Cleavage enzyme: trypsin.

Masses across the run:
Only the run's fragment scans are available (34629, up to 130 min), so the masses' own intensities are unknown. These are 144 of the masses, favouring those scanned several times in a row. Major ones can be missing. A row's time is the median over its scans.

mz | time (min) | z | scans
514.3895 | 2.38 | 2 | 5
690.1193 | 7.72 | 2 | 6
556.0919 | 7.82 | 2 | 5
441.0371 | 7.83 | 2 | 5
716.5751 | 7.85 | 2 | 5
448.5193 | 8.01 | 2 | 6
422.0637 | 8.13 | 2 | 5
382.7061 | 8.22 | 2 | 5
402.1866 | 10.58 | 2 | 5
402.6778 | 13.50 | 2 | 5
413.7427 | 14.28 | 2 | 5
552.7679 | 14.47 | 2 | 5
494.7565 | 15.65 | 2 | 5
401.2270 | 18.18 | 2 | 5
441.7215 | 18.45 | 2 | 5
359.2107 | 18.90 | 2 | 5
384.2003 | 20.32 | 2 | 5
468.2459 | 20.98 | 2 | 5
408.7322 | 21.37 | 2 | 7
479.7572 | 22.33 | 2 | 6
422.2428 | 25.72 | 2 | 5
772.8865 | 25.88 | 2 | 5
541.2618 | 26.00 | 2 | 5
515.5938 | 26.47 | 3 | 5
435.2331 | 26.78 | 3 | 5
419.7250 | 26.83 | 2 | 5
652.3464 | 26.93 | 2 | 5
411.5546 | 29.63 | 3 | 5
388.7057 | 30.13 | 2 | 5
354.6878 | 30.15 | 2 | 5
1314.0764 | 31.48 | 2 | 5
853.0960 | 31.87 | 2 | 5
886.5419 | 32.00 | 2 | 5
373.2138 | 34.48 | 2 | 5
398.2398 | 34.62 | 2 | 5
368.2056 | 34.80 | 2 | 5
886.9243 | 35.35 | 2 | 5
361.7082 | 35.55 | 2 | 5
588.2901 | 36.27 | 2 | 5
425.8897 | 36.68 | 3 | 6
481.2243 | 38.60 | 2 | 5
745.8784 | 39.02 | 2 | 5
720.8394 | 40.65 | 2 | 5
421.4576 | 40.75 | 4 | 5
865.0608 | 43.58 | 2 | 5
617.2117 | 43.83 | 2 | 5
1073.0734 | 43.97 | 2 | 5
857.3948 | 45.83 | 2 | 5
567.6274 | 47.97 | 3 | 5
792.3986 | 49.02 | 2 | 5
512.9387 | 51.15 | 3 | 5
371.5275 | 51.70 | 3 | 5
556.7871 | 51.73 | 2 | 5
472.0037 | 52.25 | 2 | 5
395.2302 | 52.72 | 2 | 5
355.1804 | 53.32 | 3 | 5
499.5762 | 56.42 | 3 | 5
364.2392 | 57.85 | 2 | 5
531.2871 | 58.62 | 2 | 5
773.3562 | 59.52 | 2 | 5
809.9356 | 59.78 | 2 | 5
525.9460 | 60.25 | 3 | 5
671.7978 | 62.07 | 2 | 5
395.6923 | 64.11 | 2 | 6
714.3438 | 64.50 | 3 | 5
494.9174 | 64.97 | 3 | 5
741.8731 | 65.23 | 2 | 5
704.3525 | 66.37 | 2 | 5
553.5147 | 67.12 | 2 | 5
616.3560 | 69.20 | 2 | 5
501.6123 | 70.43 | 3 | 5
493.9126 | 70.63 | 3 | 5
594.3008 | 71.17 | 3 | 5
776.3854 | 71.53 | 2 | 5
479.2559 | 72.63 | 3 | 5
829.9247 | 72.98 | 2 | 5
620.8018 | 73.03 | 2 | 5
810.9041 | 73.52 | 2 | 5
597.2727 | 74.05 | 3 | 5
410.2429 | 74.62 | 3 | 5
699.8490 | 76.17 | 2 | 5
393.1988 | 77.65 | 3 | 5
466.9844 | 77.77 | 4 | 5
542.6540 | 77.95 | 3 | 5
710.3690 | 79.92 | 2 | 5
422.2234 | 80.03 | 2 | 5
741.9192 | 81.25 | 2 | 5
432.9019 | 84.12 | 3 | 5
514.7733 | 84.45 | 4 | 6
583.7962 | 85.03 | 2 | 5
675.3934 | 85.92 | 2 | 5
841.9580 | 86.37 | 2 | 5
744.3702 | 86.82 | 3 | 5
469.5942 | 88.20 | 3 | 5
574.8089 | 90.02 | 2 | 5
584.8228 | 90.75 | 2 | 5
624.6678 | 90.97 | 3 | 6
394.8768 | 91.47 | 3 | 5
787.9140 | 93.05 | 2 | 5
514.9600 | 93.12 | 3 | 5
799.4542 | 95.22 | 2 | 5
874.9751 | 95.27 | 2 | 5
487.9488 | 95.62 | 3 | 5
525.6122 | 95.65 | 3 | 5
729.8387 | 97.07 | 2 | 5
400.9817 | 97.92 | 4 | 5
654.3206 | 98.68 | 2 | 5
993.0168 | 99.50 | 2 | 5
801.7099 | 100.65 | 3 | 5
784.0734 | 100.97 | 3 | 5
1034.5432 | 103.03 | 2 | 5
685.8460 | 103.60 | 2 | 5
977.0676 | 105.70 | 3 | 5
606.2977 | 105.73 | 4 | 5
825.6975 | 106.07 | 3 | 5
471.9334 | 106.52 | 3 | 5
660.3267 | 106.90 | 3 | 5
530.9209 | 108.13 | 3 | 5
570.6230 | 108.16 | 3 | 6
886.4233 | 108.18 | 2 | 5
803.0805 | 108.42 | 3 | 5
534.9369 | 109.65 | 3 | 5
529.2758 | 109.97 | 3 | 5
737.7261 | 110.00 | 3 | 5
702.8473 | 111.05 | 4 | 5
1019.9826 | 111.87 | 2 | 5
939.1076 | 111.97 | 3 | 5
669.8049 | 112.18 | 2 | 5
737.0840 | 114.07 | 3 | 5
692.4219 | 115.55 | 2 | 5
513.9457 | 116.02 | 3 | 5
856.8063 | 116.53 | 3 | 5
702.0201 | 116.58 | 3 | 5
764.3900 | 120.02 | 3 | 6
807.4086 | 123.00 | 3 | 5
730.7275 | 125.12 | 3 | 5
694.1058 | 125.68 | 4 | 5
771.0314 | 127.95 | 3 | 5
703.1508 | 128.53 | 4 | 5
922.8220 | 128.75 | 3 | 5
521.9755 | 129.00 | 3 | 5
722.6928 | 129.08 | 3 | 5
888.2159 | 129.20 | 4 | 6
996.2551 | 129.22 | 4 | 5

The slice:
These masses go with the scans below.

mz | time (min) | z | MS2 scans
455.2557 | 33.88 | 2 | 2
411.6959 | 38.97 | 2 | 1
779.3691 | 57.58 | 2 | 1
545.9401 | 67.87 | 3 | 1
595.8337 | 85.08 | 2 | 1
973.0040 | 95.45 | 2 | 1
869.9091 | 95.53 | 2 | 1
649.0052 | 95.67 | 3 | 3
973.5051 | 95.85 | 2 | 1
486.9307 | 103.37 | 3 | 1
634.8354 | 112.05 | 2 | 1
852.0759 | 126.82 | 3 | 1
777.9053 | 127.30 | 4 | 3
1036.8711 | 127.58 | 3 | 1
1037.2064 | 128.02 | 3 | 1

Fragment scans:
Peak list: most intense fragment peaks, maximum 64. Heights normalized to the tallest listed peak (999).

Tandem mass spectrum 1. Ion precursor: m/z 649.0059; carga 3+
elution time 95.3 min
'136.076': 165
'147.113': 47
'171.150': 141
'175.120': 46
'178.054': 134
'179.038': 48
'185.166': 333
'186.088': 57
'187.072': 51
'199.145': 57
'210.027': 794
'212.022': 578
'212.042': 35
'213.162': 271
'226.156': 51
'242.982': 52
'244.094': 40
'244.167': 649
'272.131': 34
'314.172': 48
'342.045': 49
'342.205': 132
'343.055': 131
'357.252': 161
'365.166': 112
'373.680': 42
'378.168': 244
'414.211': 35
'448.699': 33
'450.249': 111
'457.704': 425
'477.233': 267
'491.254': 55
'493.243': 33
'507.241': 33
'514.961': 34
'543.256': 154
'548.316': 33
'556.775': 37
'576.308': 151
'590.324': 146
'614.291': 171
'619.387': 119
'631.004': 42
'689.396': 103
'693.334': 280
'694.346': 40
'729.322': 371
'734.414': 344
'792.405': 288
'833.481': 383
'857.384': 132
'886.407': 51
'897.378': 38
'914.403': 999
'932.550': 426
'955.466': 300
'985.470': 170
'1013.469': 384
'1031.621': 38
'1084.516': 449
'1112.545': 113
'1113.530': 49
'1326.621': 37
Peak annotations:
| m/z | ion |
|---|---|
| 147.113 | y1 |
| 244.167 | y2 |
| 357.252 | y3 |
| 619.387 | y5 |
| 734.414 | y6 |
| 833.481 | y7 |
| 932.550 | y8 |
| 1031.621 | y9 |
| 414.211 | b4 |
| 543.256 | b5 |
| 272.131 | b5 2+ |
| 614.291 | b6 |
| 729.322 | b7 |
| 365.166 | b7 2+ |
| 857.384 | b8 |
| 914.403 | b9 |
| 457.704 | b9 2+ |
| 1013.469 | b10 |
| 507.241 | b10 2+ |
| 1112.545 | b11 |
| 556.775 | b11 2+ |
| 1326.621 | b13 |
| 226.156 | y2-H2O |
| 897.378 | b9-NH3 |
| 448.699 | b9-H2O 2+ |
| 886.407 | a9 |
| 985.470 | a10 |
| 171.150 | internal-VV-CO |
| 185.166 | internal-VI-CO |
| 186.088 | internal-QG |
| 187.072 | internal-AD |
| 199.145 | internal-VV |
| 213.162 | internal-VI |
| 244.094 | internal-DQ |
| 314.172 | internal-VVD |
| 378.168 | internal-VDY |
| 491.254 | internal-DYVI |
| 136.076 | Imm-Y |
Ranking:
  DRAAEADQGVVVDYVIPK | 98%

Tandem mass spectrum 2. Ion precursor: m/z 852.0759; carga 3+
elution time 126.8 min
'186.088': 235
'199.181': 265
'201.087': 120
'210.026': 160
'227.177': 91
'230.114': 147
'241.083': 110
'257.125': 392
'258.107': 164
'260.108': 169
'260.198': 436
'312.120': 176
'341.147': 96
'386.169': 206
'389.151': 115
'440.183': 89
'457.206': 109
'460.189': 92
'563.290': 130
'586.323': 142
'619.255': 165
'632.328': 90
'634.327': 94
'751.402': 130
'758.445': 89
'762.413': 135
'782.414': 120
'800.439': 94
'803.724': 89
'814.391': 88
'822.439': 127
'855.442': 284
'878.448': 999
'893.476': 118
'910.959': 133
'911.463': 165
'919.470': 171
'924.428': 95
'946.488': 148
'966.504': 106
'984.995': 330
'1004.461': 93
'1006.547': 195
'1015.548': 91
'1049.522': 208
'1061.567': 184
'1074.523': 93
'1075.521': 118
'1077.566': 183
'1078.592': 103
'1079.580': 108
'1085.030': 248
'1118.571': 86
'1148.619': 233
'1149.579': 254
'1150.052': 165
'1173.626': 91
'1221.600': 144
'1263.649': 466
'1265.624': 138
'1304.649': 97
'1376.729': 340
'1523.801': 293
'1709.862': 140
Peak annotations:
| m/z | ion |
|---|---|
| 260.198 | y2 |
| 563.290 | y5 |
| 634.327 | y6 |
| 878.448 | y8 |
| 1006.547 | y9 |
| 1148.619 | y11 |
| 1263.649 | y12 |
| 632.328 | y12 2+ |
| 1376.729 | y13 |
| 1523.801 | y14 |
| 762.413 | y14 2+ |
| 1709.862 | y15 |
| 855.442 | y15 2+ |
| 919.470 | y16 2+ |
| 984.995 | y17 2+ |
| 1049.522 | y18 2+ |
| 1085.030 | y19 2+ |
| 257.125 | b3 |
| 386.169 | b4 |
| 457.206 | b5 |
| 910.959 | y16-NH3 2+ |
| 440.183 | b5-NH3 |
| 186.088 | internal-GQ |
| 201.087 | internal-EA |
| 230.114 | internal-QE-CO |
| 258.107 | internal-QE |
| 260.108 | internal-MQ |
| 389.151 | internal-EMQ |
| 460.189 | internal-AEMQ |
| 619.255 | internal-PFAGMD |
| 911.463 | y16-NH3 2+ iso1 |
Ranking:
  AGQEAEMQWFIDAAKPFAGMDIK | 99%

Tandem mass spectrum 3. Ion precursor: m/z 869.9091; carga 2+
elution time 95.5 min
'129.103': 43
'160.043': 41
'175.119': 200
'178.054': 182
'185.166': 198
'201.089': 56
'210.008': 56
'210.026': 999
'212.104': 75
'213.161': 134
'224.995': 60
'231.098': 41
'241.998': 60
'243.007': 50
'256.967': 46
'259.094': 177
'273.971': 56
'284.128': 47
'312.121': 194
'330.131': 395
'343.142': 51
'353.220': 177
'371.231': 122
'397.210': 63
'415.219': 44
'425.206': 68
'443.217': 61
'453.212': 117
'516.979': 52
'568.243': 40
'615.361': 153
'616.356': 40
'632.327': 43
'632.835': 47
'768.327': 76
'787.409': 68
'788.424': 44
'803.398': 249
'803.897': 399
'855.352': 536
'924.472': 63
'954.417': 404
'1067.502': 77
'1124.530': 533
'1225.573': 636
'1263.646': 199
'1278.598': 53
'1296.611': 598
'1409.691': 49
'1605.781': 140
Peak annotations:
| m/z | ion |
|---|---|
| 175.119 | y1 |
| 453.212 | y3 |
| 568.243 | y4 |
| 768.327 | y6 |
| 855.352 | y7 |
| 954.417 | y8 |
| 1067.502 | y9 |
| 1124.530 | y10 |
| 1225.573 | y11 |
| 1296.611 | y12 |
| 1409.691 | y13 |
| 259.094 | b2 |
| 330.131 | b3 |
| 443.217 | b4 |
| 1278.598 | y12-H2O |
| 312.121 | b3-H2O |
| 425.206 | b4-H2O |
| 231.098 | a2 |
| 415.219 | a4 |
| 185.166 | internal-LV-CO |
| 201.089 | internal-EA |
| 213.161 | internal-LV |
| 371.231 | internal-TGLV |
Ranking:
  EEALATGLVSAEDYDR | 99%

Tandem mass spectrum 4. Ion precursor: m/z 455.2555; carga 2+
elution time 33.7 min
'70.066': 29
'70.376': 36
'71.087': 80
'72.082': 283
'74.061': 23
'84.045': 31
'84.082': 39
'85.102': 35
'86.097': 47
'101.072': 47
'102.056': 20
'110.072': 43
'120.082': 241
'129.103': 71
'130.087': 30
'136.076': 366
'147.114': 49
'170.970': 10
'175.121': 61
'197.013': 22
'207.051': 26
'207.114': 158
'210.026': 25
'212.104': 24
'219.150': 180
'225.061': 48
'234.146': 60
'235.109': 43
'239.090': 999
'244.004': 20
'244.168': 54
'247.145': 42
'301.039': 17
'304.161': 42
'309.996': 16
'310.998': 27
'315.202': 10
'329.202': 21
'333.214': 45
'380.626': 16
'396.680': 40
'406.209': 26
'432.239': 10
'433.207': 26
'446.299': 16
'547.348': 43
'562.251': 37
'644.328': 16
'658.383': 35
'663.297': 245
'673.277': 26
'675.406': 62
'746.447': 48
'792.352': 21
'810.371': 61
Peak annotations:
| m/z | ion |
|---|---|
| 147.114 | y1 |
| 234.146 | y2 |
| 333.214 | y3 |
| 446.299 | y4 |
| 547.348 | y5 |
| 675.406 | y6 |
| 746.447 | y7 |
| 235.109 | b2 |
| 129.103 | y1-H2O |
| 130.087 | y1-NH3 |
| 315.202 | y3-H2O |
| 658.383 | y6-NH3 |
| 329.202 | y6-H2O 2+ |
| 207.114 | a2 |
| 72.082 | Imm-V |
| 74.061 | Imm-T |
| 84.045 | Imm-Q-NH3 |
| 84.082 | Imm-K-NH3 |
| 86.097 | Imm-L/I |
| 101.072 | Imm-Q |
| 136.076 | Imm-Y |
Ranking:
  YAQTIVSK | 99%
Looks chimeric with: VFTEEER, charge 2, m/z 455.22; its peaks: y1 175.121, b2 247.145, y2 304.161, y3 433.207, y4 562.251, y5 663.297, y6 810.371

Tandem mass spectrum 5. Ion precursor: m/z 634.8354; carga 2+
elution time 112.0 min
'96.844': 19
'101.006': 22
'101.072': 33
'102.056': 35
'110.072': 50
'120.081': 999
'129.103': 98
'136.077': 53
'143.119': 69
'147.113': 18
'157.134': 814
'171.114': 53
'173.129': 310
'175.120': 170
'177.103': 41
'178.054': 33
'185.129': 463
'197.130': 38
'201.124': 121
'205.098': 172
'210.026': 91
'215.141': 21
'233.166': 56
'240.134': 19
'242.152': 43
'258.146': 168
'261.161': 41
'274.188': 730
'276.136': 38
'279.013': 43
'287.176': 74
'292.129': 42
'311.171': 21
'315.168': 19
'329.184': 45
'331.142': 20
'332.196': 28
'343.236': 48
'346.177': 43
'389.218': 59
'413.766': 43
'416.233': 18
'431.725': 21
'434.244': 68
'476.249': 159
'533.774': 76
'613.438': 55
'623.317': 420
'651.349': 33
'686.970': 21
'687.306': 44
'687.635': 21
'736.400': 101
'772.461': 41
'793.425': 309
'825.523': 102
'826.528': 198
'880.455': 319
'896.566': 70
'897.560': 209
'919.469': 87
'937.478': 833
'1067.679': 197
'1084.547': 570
Peak annotations:
| m/z | ion |
|---|---|
| 175.120 | y1 |
| 274.188 | y2 |
| 623.317 | y5 |
| 736.400 | y6 |
| 937.478 | y9 |
| 1084.547 | y10 |
| 185.129 | b2 |
| 332.196 | b3 |
| 389.218 | b4 |
| 476.249 | b5 |
| 793.425 | b8 |
| 880.455 | b9 |
| 431.725 | y8-H2O 2+ |
| 919.469 | y9-H2O |
| 533.774 | y10-H2O 2+ |
| 157.134 | a2 |
| 143.119 | internal-GL-CO |
| 171.114 | internal-GL |
| 177.103 | internal-FG-CO |
| 205.098 | internal-FG |
| 233.166 | internal-LF-CO |
| 240.134 | internal-SGL-H2O |
| 258.146 | internal-SGL |
| 261.161 | internal-LF |
| 292.129 | internal-FGS |
| 315.168 | internal-GSGL |
| 120.081 | Imm-F |
Ranking:
  ALFGSGLFSDVR | 99%

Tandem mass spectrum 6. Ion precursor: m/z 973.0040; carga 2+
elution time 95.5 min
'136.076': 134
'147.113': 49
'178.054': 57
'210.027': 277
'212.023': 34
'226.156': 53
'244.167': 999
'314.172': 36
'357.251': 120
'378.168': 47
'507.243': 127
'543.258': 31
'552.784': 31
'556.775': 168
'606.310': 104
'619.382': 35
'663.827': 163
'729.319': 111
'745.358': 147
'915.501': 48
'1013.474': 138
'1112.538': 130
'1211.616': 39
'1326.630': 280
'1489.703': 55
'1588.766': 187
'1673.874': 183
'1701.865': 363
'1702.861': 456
Same neutral mass as scan 1, in a different charge state and at about the same time. Recurring here: that scan's b10 2+, b11, b11 2+, b13, y1, y2, y3 and y5.
Peak annotations:
| m/z | ion |
|---|---|
| 147.113 | y1 |
| 244.167 | y2 |
| 357.251 | y3 |
| 619.382 | y5 |
| 1673.874 | y16 |
| 915.501 | y17 2+ |
| 543.258 | b5 |
| 729.319 | b7 |
| 1013.474 | b10 |
| 507.243 | b10 2+ |
| 1112.538 | b11 |
| 556.775 | b11 2+ |
| 1211.616 | b12 |
| 606.310 | b12 2+ |
| 1326.630 | b13 |
| 663.827 | b13 2+ |
| 1489.703 | b14 |
| 745.358 | b14 2+ |
| 1588.766 | b15 |
| 1701.865 | b16 |
| 226.156 | y2-H2O |
| 314.172 | internal-VVD |
| 378.168 | internal-VDY |
| 136.076 | Imm-Y |
| 1702.861 | b16 iso1 |
Ranking:
  DRAAEADQGVVVDYVIPK | 99%

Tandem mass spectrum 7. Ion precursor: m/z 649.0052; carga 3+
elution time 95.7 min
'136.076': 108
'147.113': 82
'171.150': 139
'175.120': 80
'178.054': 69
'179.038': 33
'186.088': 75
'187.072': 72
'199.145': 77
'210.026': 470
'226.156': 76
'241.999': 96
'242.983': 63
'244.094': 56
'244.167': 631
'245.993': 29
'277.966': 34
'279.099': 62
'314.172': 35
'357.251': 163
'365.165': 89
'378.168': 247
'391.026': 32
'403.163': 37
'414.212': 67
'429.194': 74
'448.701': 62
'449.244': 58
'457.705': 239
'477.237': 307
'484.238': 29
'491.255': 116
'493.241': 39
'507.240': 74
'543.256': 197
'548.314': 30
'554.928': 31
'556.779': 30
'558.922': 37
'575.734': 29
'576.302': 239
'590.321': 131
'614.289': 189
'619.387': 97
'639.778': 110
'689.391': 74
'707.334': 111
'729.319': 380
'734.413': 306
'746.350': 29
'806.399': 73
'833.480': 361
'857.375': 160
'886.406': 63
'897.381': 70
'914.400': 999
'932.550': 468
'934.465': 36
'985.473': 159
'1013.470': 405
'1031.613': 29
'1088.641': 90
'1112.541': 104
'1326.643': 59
The same neutral mass as scan 6, at another charge and at about the same time. Recurring here: scan 6's b10 2+, b11, b11 2+, b13, y1, y2, y3 and y5.
Peak annotations:
| m/z | ion |
|---|---|
| 147.113 | y1 |
| 244.167 | y2 |
| 357.251 | y3 |
| 619.387 | y5 |
| 734.413 | y6 |
| 833.480 | y7 |
| 932.550 | y8 |
| 1031.613 | y9 |
| 1088.641 | y10 |
| 414.212 | b4 |
| 543.256 | b5 |
| 614.289 | b6 |
| 729.319 | b7 |
| 365.165 | b7 2+ |
| 857.375 | b8 |
| 429.194 | b8 2+ |
| 914.400 | b9 |
| 457.705 | b9 2+ |
| 1013.470 | b10 |
| 507.240 | b10 2+ |
| 1112.541 | b11 |
| 556.779 | b11 2+ |
| 1326.643 | b13 |
| 226.156 | y2-H2O |
| 897.381 | b9-NH3 |
| 448.701 | b9-H2O 2+ |
| 886.406 | a9 |
| 985.473 | a10 |
| 171.150 | internal-VV-CO |
| 186.088 | internal-QG |
| 187.072 | internal-AD |
| 199.145 | internal-VV |
| 244.094 | internal-DQ |
| 279.099 | internal-DY |
| 314.172 | internal-VVD |
| 378.168 | internal-VDY |
| 477.237 | internal-VVDY |
| 491.255 | internal-DYVI |
| 136.076 | Imm-Y |
Ranking:
  DRAAEADQGVVVDYVIPK | 99%

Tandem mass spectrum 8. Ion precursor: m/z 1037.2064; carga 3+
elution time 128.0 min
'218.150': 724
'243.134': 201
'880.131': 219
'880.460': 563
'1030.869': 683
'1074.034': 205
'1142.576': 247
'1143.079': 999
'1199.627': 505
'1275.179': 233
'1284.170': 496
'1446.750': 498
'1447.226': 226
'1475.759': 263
Peak annotations:
| m/z | ion |
|---|---|
| 218.150 | y2 |
| 1475.759 | y13 |
| 1074.034 | y19 2+ |
| 1142.576 | y20 2+ |
| 1284.170 | y23 2+ |
| 243.134 | b2 |
| 1275.179 | y23-H2O 2+ |
| 1030.869 | parent-H2O 3+ |
| 1143.079 | y20 2+ iso1 |
Ranking:
  ELLDAGLLHEDVQTVWGEGLRPYAVEAK with an M+1 precursor | 60%

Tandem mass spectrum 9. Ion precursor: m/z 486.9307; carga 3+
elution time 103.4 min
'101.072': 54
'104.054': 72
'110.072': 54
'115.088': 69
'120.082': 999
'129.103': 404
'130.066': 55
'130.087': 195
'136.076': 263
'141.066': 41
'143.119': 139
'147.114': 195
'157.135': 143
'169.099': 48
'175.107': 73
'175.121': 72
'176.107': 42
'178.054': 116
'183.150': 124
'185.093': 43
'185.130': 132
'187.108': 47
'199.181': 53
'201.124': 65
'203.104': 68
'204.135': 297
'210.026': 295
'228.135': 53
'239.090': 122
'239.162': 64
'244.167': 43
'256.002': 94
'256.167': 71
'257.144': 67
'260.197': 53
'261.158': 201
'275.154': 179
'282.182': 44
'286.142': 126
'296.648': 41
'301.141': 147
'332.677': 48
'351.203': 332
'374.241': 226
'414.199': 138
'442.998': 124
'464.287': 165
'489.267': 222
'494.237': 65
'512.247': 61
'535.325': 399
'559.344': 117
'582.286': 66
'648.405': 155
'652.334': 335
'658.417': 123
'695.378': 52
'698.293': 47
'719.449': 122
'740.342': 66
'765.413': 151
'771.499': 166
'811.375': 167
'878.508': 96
Peak annotations:
| m/z | ion |
|---|---|
| 147.114 | y1 |
| 204.135 | y2 |
| 351.203 | y3 |
| 176.107 | y3 2+ |
| 464.287 | y4 |
| 535.325 | y5 |
| 648.405 | y6 |
| 719.449 | y7 |
| 201.124 | b2 |
| 512.247 | b5 |
| 740.342 | b7 |
| 811.375 | b8 |
| 129.103 | y1-H2O |
| 130.087 | y1-NH3 |
| 187.108 | y2-NH3 |
| 494.237 | b5-H2O |
| 256.167 | internal-AIA |
| 104.054 | Imm-M |
| 110.072 | Imm-H |
| 120.082 | Imm-F |
Ranking:
  ISHSSPMAIALFGK | 99%

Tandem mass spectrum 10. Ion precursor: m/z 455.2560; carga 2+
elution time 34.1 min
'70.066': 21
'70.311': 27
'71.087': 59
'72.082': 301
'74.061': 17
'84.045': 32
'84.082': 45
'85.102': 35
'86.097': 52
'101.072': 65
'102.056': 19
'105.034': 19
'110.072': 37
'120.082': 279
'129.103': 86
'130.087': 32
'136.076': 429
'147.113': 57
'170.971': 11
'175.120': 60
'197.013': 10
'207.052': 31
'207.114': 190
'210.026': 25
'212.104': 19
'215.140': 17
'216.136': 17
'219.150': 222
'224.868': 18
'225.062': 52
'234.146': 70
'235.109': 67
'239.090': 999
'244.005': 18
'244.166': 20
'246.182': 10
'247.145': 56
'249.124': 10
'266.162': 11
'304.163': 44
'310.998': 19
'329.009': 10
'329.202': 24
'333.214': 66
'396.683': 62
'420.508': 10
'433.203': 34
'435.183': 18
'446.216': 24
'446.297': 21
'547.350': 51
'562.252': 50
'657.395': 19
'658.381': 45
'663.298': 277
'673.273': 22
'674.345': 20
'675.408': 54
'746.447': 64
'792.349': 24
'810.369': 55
Same precursor as scan 4 and at about the same time. Recurring here: scan 4's b2, y1, y2, y3, y4, y5, y6 and y7.
Peak annotations:
| m/z | ion |
|---|---|
| 147.113 | y1 |
| 234.146 | y2 |
| 333.214 | y3 |
| 446.297 | y4 |
| 547.350 | y5 |
| 675.408 | y6 |
| 746.447 | y7 |
| 235.109 | b2 |
| 129.103 | y1-H2O |
| 130.087 | y1-NH3 |
| 216.136 | y2-H2O |
| 215.140 | y4-NH3 2+ |
| 657.395 | y6-H2O |
| 658.381 | y6-NH3 |
| 329.202 | y6-H2O 2+ |
| 207.114 | a2 |
| 72.082 | Imm-V |
| 74.061 | Imm-T |
| 84.045 | Imm-Q-NH3 |
| 84.082 | Imm-K-NH3 |
| 86.097 | Imm-L/I |
| 101.072 | Imm-Q |
| 136.076 | Imm-Y |
Ranking:
  YAQTIVSK | 99%
Looks chimeric with: VFTEEER, charge 2, m/z 455.22; its peaks: y1 175.120, b2 247.145, y2 304.163, y3 433.203, y4 562.252, y5 663.298, y6 810.369

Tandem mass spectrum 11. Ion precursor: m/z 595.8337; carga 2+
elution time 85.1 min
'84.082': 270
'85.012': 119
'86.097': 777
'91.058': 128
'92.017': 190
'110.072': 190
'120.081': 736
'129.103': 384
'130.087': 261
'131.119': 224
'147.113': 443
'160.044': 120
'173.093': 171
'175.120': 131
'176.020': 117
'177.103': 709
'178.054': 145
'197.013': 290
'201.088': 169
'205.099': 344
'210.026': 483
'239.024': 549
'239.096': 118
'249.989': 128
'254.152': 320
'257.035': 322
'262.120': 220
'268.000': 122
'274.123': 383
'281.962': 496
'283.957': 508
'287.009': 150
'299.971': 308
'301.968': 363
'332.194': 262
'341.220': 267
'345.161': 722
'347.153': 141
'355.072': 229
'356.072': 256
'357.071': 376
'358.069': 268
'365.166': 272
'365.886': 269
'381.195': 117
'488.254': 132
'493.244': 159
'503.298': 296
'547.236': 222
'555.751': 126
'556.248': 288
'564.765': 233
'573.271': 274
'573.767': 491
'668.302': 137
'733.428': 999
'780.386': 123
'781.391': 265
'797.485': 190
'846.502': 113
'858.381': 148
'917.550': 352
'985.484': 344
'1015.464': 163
Peak annotations:
| m/z | ion |
|---|---|
| 147.113 | y1 |
| 733.428 | y7 |
| 917.550 | y9 |
| 274.123 | b2 |
| 345.161 | b3 |
| 129.103 | y1-H2O |
| 130.087 | y1-NH3 |
| 488.254 | internal-PLGGY |
| 84.082 | Imm-K-NH3 |
| 86.097 | Imm-L/I |
Ranking:
  LC(cam)AIPLGGYVK | 90%

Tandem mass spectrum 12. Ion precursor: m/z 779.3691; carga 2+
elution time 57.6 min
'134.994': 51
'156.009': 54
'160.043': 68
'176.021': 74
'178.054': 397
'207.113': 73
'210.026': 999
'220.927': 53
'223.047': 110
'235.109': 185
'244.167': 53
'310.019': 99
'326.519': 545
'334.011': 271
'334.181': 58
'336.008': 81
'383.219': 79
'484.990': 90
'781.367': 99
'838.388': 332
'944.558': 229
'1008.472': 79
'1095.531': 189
Peak annotations:
| m/z | ion |
|---|---|
| 383.219 | y3 |
| 781.367 | y7 |
| 838.388 | y8 |
| 1095.531 | y11 |
| 235.109 | b2 |
| 334.181 | b3 |
| 207.113 | a2 |
Ranking:
  AYVESGLGPADDAHR | 99%

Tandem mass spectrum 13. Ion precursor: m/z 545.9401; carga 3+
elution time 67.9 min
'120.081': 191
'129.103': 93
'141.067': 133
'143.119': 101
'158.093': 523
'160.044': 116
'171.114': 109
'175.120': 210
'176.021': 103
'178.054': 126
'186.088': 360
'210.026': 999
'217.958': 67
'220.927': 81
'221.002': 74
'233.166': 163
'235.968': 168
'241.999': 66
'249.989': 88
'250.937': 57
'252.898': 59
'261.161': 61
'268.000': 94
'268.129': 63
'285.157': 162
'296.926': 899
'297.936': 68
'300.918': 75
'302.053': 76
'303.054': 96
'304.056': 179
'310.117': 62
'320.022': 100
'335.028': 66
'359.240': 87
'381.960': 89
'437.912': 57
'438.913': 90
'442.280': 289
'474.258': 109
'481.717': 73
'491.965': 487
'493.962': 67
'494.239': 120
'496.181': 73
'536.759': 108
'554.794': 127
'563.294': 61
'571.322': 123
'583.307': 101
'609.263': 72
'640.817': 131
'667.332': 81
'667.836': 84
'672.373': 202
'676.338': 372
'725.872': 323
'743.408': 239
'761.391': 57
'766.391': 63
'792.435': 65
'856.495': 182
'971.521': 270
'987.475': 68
Peak annotations:
| m/z | ion |
|---|---|
| 175.120 | y1 |
| 442.280 | y4 |
| 571.322 | y5 |
| 672.373 | y6 |
| 743.408 | y7 |
| 856.495 | y8 |
| 971.521 | y9 |
| 554.794 | y10 2+ |
| 583.307 | y11 2+ |
| 640.817 | y12 2+ |
| 676.338 | y13 2+ |
| 725.872 | y14 2+ |
| 761.391 | y15 2+ |
| 186.088 | b2 |
| 285.157 | b3 |
| 667.332 | y13-H2O 2+ |
| 268.129 | b3-NH3 |
| 158.093 | a2 |
| 310.117 | internal-DGH |
| 667.836 | y13-H2O 2+ iso1 |
Ranking:
  NAVADGHDLATEGPIR | 99%

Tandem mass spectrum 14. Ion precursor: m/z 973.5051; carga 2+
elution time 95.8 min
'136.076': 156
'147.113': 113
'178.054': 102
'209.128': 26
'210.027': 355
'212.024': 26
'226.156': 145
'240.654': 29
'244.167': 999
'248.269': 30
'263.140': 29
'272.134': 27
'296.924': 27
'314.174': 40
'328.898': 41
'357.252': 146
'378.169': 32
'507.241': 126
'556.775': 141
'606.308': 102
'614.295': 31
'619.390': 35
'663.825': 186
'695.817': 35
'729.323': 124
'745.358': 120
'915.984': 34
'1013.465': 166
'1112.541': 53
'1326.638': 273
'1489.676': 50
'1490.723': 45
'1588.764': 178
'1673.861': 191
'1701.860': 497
Peak annotations:
| m/z | ion |
|---|---|
| 147.113 | y1 |
| 244.167 | y2 |
| 357.252 | y3 |
| 619.390 | y5 |
| 1673.861 | y16 |
| 272.134 | b2 |
| 614.295 | b6 |
| 729.323 | b7 |
| 1013.465 | b10 |
| 507.241 | b10 2+ |
| 1112.541 | b11 |
| 556.775 | b11 2+ |
| 606.308 | b12 2+ |
| 1326.638 | b13 |
| 663.825 | b13 2+ |
| 1489.676 | b14 |
| 745.358 | b14 2+ |
| 1588.764 | b15 |
| 1701.860 | b16 |
| 226.156 | y2-H2O |
| 263.140 | internal-YV |
| 314.174 | internal-VVD |
| 378.169 | internal-VDY |
| 136.076 | Imm-Y |
Ranking:
  DRAAEADQGVVVDYVIPK with an M+1 precursor | 99%

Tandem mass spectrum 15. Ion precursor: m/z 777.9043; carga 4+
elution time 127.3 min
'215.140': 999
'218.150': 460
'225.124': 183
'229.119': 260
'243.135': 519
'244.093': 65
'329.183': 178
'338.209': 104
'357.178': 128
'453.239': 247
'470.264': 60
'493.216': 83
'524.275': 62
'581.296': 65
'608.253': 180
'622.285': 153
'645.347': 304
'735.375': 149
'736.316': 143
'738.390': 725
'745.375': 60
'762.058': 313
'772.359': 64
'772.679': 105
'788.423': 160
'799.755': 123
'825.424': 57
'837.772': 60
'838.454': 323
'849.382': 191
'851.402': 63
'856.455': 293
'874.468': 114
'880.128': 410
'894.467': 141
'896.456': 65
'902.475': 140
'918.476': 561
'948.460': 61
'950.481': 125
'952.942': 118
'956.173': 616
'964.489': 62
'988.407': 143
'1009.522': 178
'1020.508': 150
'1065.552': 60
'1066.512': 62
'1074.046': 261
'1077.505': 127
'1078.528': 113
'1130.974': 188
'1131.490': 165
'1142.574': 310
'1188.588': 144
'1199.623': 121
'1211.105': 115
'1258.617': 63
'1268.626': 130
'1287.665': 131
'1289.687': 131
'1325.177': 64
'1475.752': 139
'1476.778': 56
Peak annotations:
| m/z | ion |
|---|---|
| 218.150 | y2 |
| 1289.687 | y12 |
| 645.347 | y12 2+ |
| 1475.752 | y13 |
| 738.390 | y13 2+ |
| 838.454 | y15 2+ |
| 902.475 | y16 2+ |
| 1009.522 | y18 2+ |
| 1074.046 | y19 2+ |
| 1142.574 | y20 2+ |
| 762.058 | y20 3+ |
| 799.755 | y21 3+ |
| 856.455 | y23 3+ |
| 880.128 | y24 3+ |
| 918.476 | y25 3+ |
| 956.173 | y26 3+ |
| 243.135 | b2 |
| 964.489 | b26 3+ |
| 329.183 | y3-H2O |
| 225.124 | b2-H2O |
| 338.209 | b3-H2O |
| 453.239 | b4-H2O |
| 524.275 | b5-H2O |
| 581.296 | b6-H2O |
| 1188.588 | b11-H2O |
| 1287.665 | b12-H2O |
| 215.140 | a2 |
| 229.119 | internal-LD |
| 244.093 | internal-DAG |
| 357.178 | internal-LDAG |
Ranking:
  ELLDAGLLHEDVQTVWGEGLRPYAVEAK | 90%

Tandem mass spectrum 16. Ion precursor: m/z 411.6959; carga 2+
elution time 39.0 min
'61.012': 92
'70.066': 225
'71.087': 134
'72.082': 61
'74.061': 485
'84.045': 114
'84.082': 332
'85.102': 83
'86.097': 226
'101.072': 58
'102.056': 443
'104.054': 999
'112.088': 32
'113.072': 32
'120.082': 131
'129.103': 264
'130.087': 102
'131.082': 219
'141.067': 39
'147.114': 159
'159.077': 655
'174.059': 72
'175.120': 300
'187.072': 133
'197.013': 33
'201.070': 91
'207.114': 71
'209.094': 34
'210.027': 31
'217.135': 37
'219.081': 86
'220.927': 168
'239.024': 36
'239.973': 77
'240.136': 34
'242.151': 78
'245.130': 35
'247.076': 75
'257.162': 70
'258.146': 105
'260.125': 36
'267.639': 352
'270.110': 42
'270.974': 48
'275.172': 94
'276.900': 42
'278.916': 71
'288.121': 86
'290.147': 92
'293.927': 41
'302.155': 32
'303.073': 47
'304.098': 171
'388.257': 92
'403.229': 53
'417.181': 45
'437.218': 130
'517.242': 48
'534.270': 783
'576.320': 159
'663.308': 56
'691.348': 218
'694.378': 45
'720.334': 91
Peak annotations:
| m/z | ion |
|---|---|
| 147.114 | y1 |
| 275.172 | y2 |
| 388.257 | y3 |
| 576.320 | y5 |
| 691.348 | y6 |
| 247.076 | b2 |
| 304.098 | b3 |
| 129.103 | y1-H2O |
| 130.087 | y1-NH3 |
| 257.162 | y2-H2O |
| 258.146 | y2-NH3 |
| 219.081 | a2 |
| 302.155 | internal-GML |
| 417.181 | internal-DGML |
| 84.045 | Imm-Q-NH3 |
| 84.082 | Imm-K-NH3 |
| 86.097 | Imm-L/I |
| 101.072 | Imm-Q |
| 104.054 | Imm-M |
Ranking:
  MDGMLQK | 99%
Looks chimeric with: TGEPFDR, charge 2, m/z 411.19; its peaks: b2 159.077, y1 175.120, b3 288.121, y2 290.147, y3 437.218, y4 534.270, y5 663.308, y6 720.334

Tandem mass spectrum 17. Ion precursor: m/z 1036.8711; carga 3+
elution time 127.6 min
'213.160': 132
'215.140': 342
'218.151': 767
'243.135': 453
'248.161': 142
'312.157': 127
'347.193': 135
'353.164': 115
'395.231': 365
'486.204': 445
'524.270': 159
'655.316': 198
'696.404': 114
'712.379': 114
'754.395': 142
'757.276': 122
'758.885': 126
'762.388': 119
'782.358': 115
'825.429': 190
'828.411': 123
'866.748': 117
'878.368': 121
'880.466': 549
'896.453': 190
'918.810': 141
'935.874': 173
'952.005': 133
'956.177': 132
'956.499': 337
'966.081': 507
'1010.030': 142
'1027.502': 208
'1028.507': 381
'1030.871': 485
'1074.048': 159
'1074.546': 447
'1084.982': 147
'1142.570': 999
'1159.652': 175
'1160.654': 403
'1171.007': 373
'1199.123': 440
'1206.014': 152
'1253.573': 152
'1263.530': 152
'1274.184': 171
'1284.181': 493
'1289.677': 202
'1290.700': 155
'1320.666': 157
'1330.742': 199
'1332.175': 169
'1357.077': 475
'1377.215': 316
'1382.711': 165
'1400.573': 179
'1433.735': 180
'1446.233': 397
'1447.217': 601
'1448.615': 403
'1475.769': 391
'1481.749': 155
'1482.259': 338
The same neutral mass as scan 15, in a different charge state and at about the same time. Shared peaks include that scan's b2, y2, y12, y13, y19 2+ and y20 2+.
Peak annotations:
| m/z | ion |
|---|---|
| 218.151 | y2 |
| 347.193 | y3 |
| 1289.677 | y12 |
| 1475.769 | y13 |
| 952.005 | y17 2+ |
| 1074.048 | y19 2+ |
| 1142.570 | y20 2+ |
| 1199.123 | y21 2+ |
| 1284.181 | y23 2+ |
| 1377.215 | y25 2+ |
| 243.135 | b2 |
| 712.379 | b7 |
| 1433.735 | b13 |
| 1332.175 | b24 2+ |
| 1446.233 | b26 2+ |
| 1481.749 | b27 2+ |
| 524.270 | b5-H2O |
| 758.885 | b14-H2O 2+ |
| 215.140 | a2 |
| 1030.871 | parent-H2O 3+ |
| 1482.259 | b27 2+ iso1 |
Ranking:
  ELLDAGLLHEDVQTVWGEGLRPYAVEAK | 98%

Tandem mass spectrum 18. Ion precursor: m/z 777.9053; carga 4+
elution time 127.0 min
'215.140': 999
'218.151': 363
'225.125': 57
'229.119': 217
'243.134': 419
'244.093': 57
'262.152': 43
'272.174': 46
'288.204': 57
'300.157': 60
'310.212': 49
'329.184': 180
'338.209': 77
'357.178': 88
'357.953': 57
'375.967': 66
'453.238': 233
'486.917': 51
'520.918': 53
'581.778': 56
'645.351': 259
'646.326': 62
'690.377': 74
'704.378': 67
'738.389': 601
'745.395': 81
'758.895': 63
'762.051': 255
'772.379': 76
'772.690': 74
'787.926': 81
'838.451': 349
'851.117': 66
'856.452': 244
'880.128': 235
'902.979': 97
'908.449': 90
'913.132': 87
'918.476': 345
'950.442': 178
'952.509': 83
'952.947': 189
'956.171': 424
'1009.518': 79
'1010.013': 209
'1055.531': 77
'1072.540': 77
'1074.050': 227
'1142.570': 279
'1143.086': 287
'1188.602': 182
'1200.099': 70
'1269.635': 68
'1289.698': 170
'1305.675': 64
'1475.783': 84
The same neutral mass as scan 17, in a different charge state. The peaks in common include that scan's b2, y2, y12, y13, y19 2+ and y20 2+.
Peak annotations:
| m/z | ion |
|---|---|
| 218.151 | y2 |
| 1289.698 | y12 |
| 645.351 | y12 2+ |
| 1475.783 | y13 |
| 738.389 | y13 2+ |
| 787.926 | y14 2+ |
| 838.451 | y15 2+ |
| 1009.518 | y18 2+ |
| 1074.050 | y19 2+ |
| 1142.570 | y20 2+ |
| 762.051 | y20 3+ |
| 856.452 | y23 3+ |
| 880.128 | y24 3+ |
| 918.476 | y25 3+ |
| 956.171 | y26 3+ |
| 243.134 | b2 |
| 1305.675 | b12 |
| 329.184 | y3-H2O |
| 225.125 | b2-H2O |
| 338.209 | b3-H2O |
| 453.238 | b4-H2O |
| 1188.602 | b11-H2O |
| 758.895 | b14-H2O 2+ |
| 215.140 | a2 |
| 229.119 | internal-LD |
| 244.093 | internal-DAG |
| 300.157 | internal-LDA |
| 357.178 | internal-LDAG |
Ranking:
  ELLDAGLLHEDVQTVWGEGLRPYAVEAK | 90%

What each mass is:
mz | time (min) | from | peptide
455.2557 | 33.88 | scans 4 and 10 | YAQTIVSK
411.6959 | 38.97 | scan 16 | MDGMLQK
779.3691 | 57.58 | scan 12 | AYVESGLGPADDAHR
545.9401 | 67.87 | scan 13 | NAVADGHDLATEGPIR
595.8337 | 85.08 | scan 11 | LC(cam)AIPLGGYVK
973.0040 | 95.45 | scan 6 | DRAAEADQGVVVDYVIPK
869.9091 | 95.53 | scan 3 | EEALATGLVSAEDYDR
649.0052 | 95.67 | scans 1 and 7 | DRAAEADQGVVVDYVIPK
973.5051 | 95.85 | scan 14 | DRAAEADQGVVVDYVIPK with an M+1 precursor
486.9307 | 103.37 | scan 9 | ISHSSPMAIALFGK
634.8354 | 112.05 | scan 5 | ALFGSGLFSDVR
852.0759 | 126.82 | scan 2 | AGQEAEMQWFIDAAKPFAGMDIK
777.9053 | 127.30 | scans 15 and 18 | ELLDAGLLHEDVQTVWGEGLRPYAVEAK
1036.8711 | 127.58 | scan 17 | ELLDAGLLHEDVQTVWGEGLRPYAVEAK
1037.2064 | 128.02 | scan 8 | ELLDAGLLHEDVQTVWGEGLRPYAVEAK with an M+1 precursor (uncertain)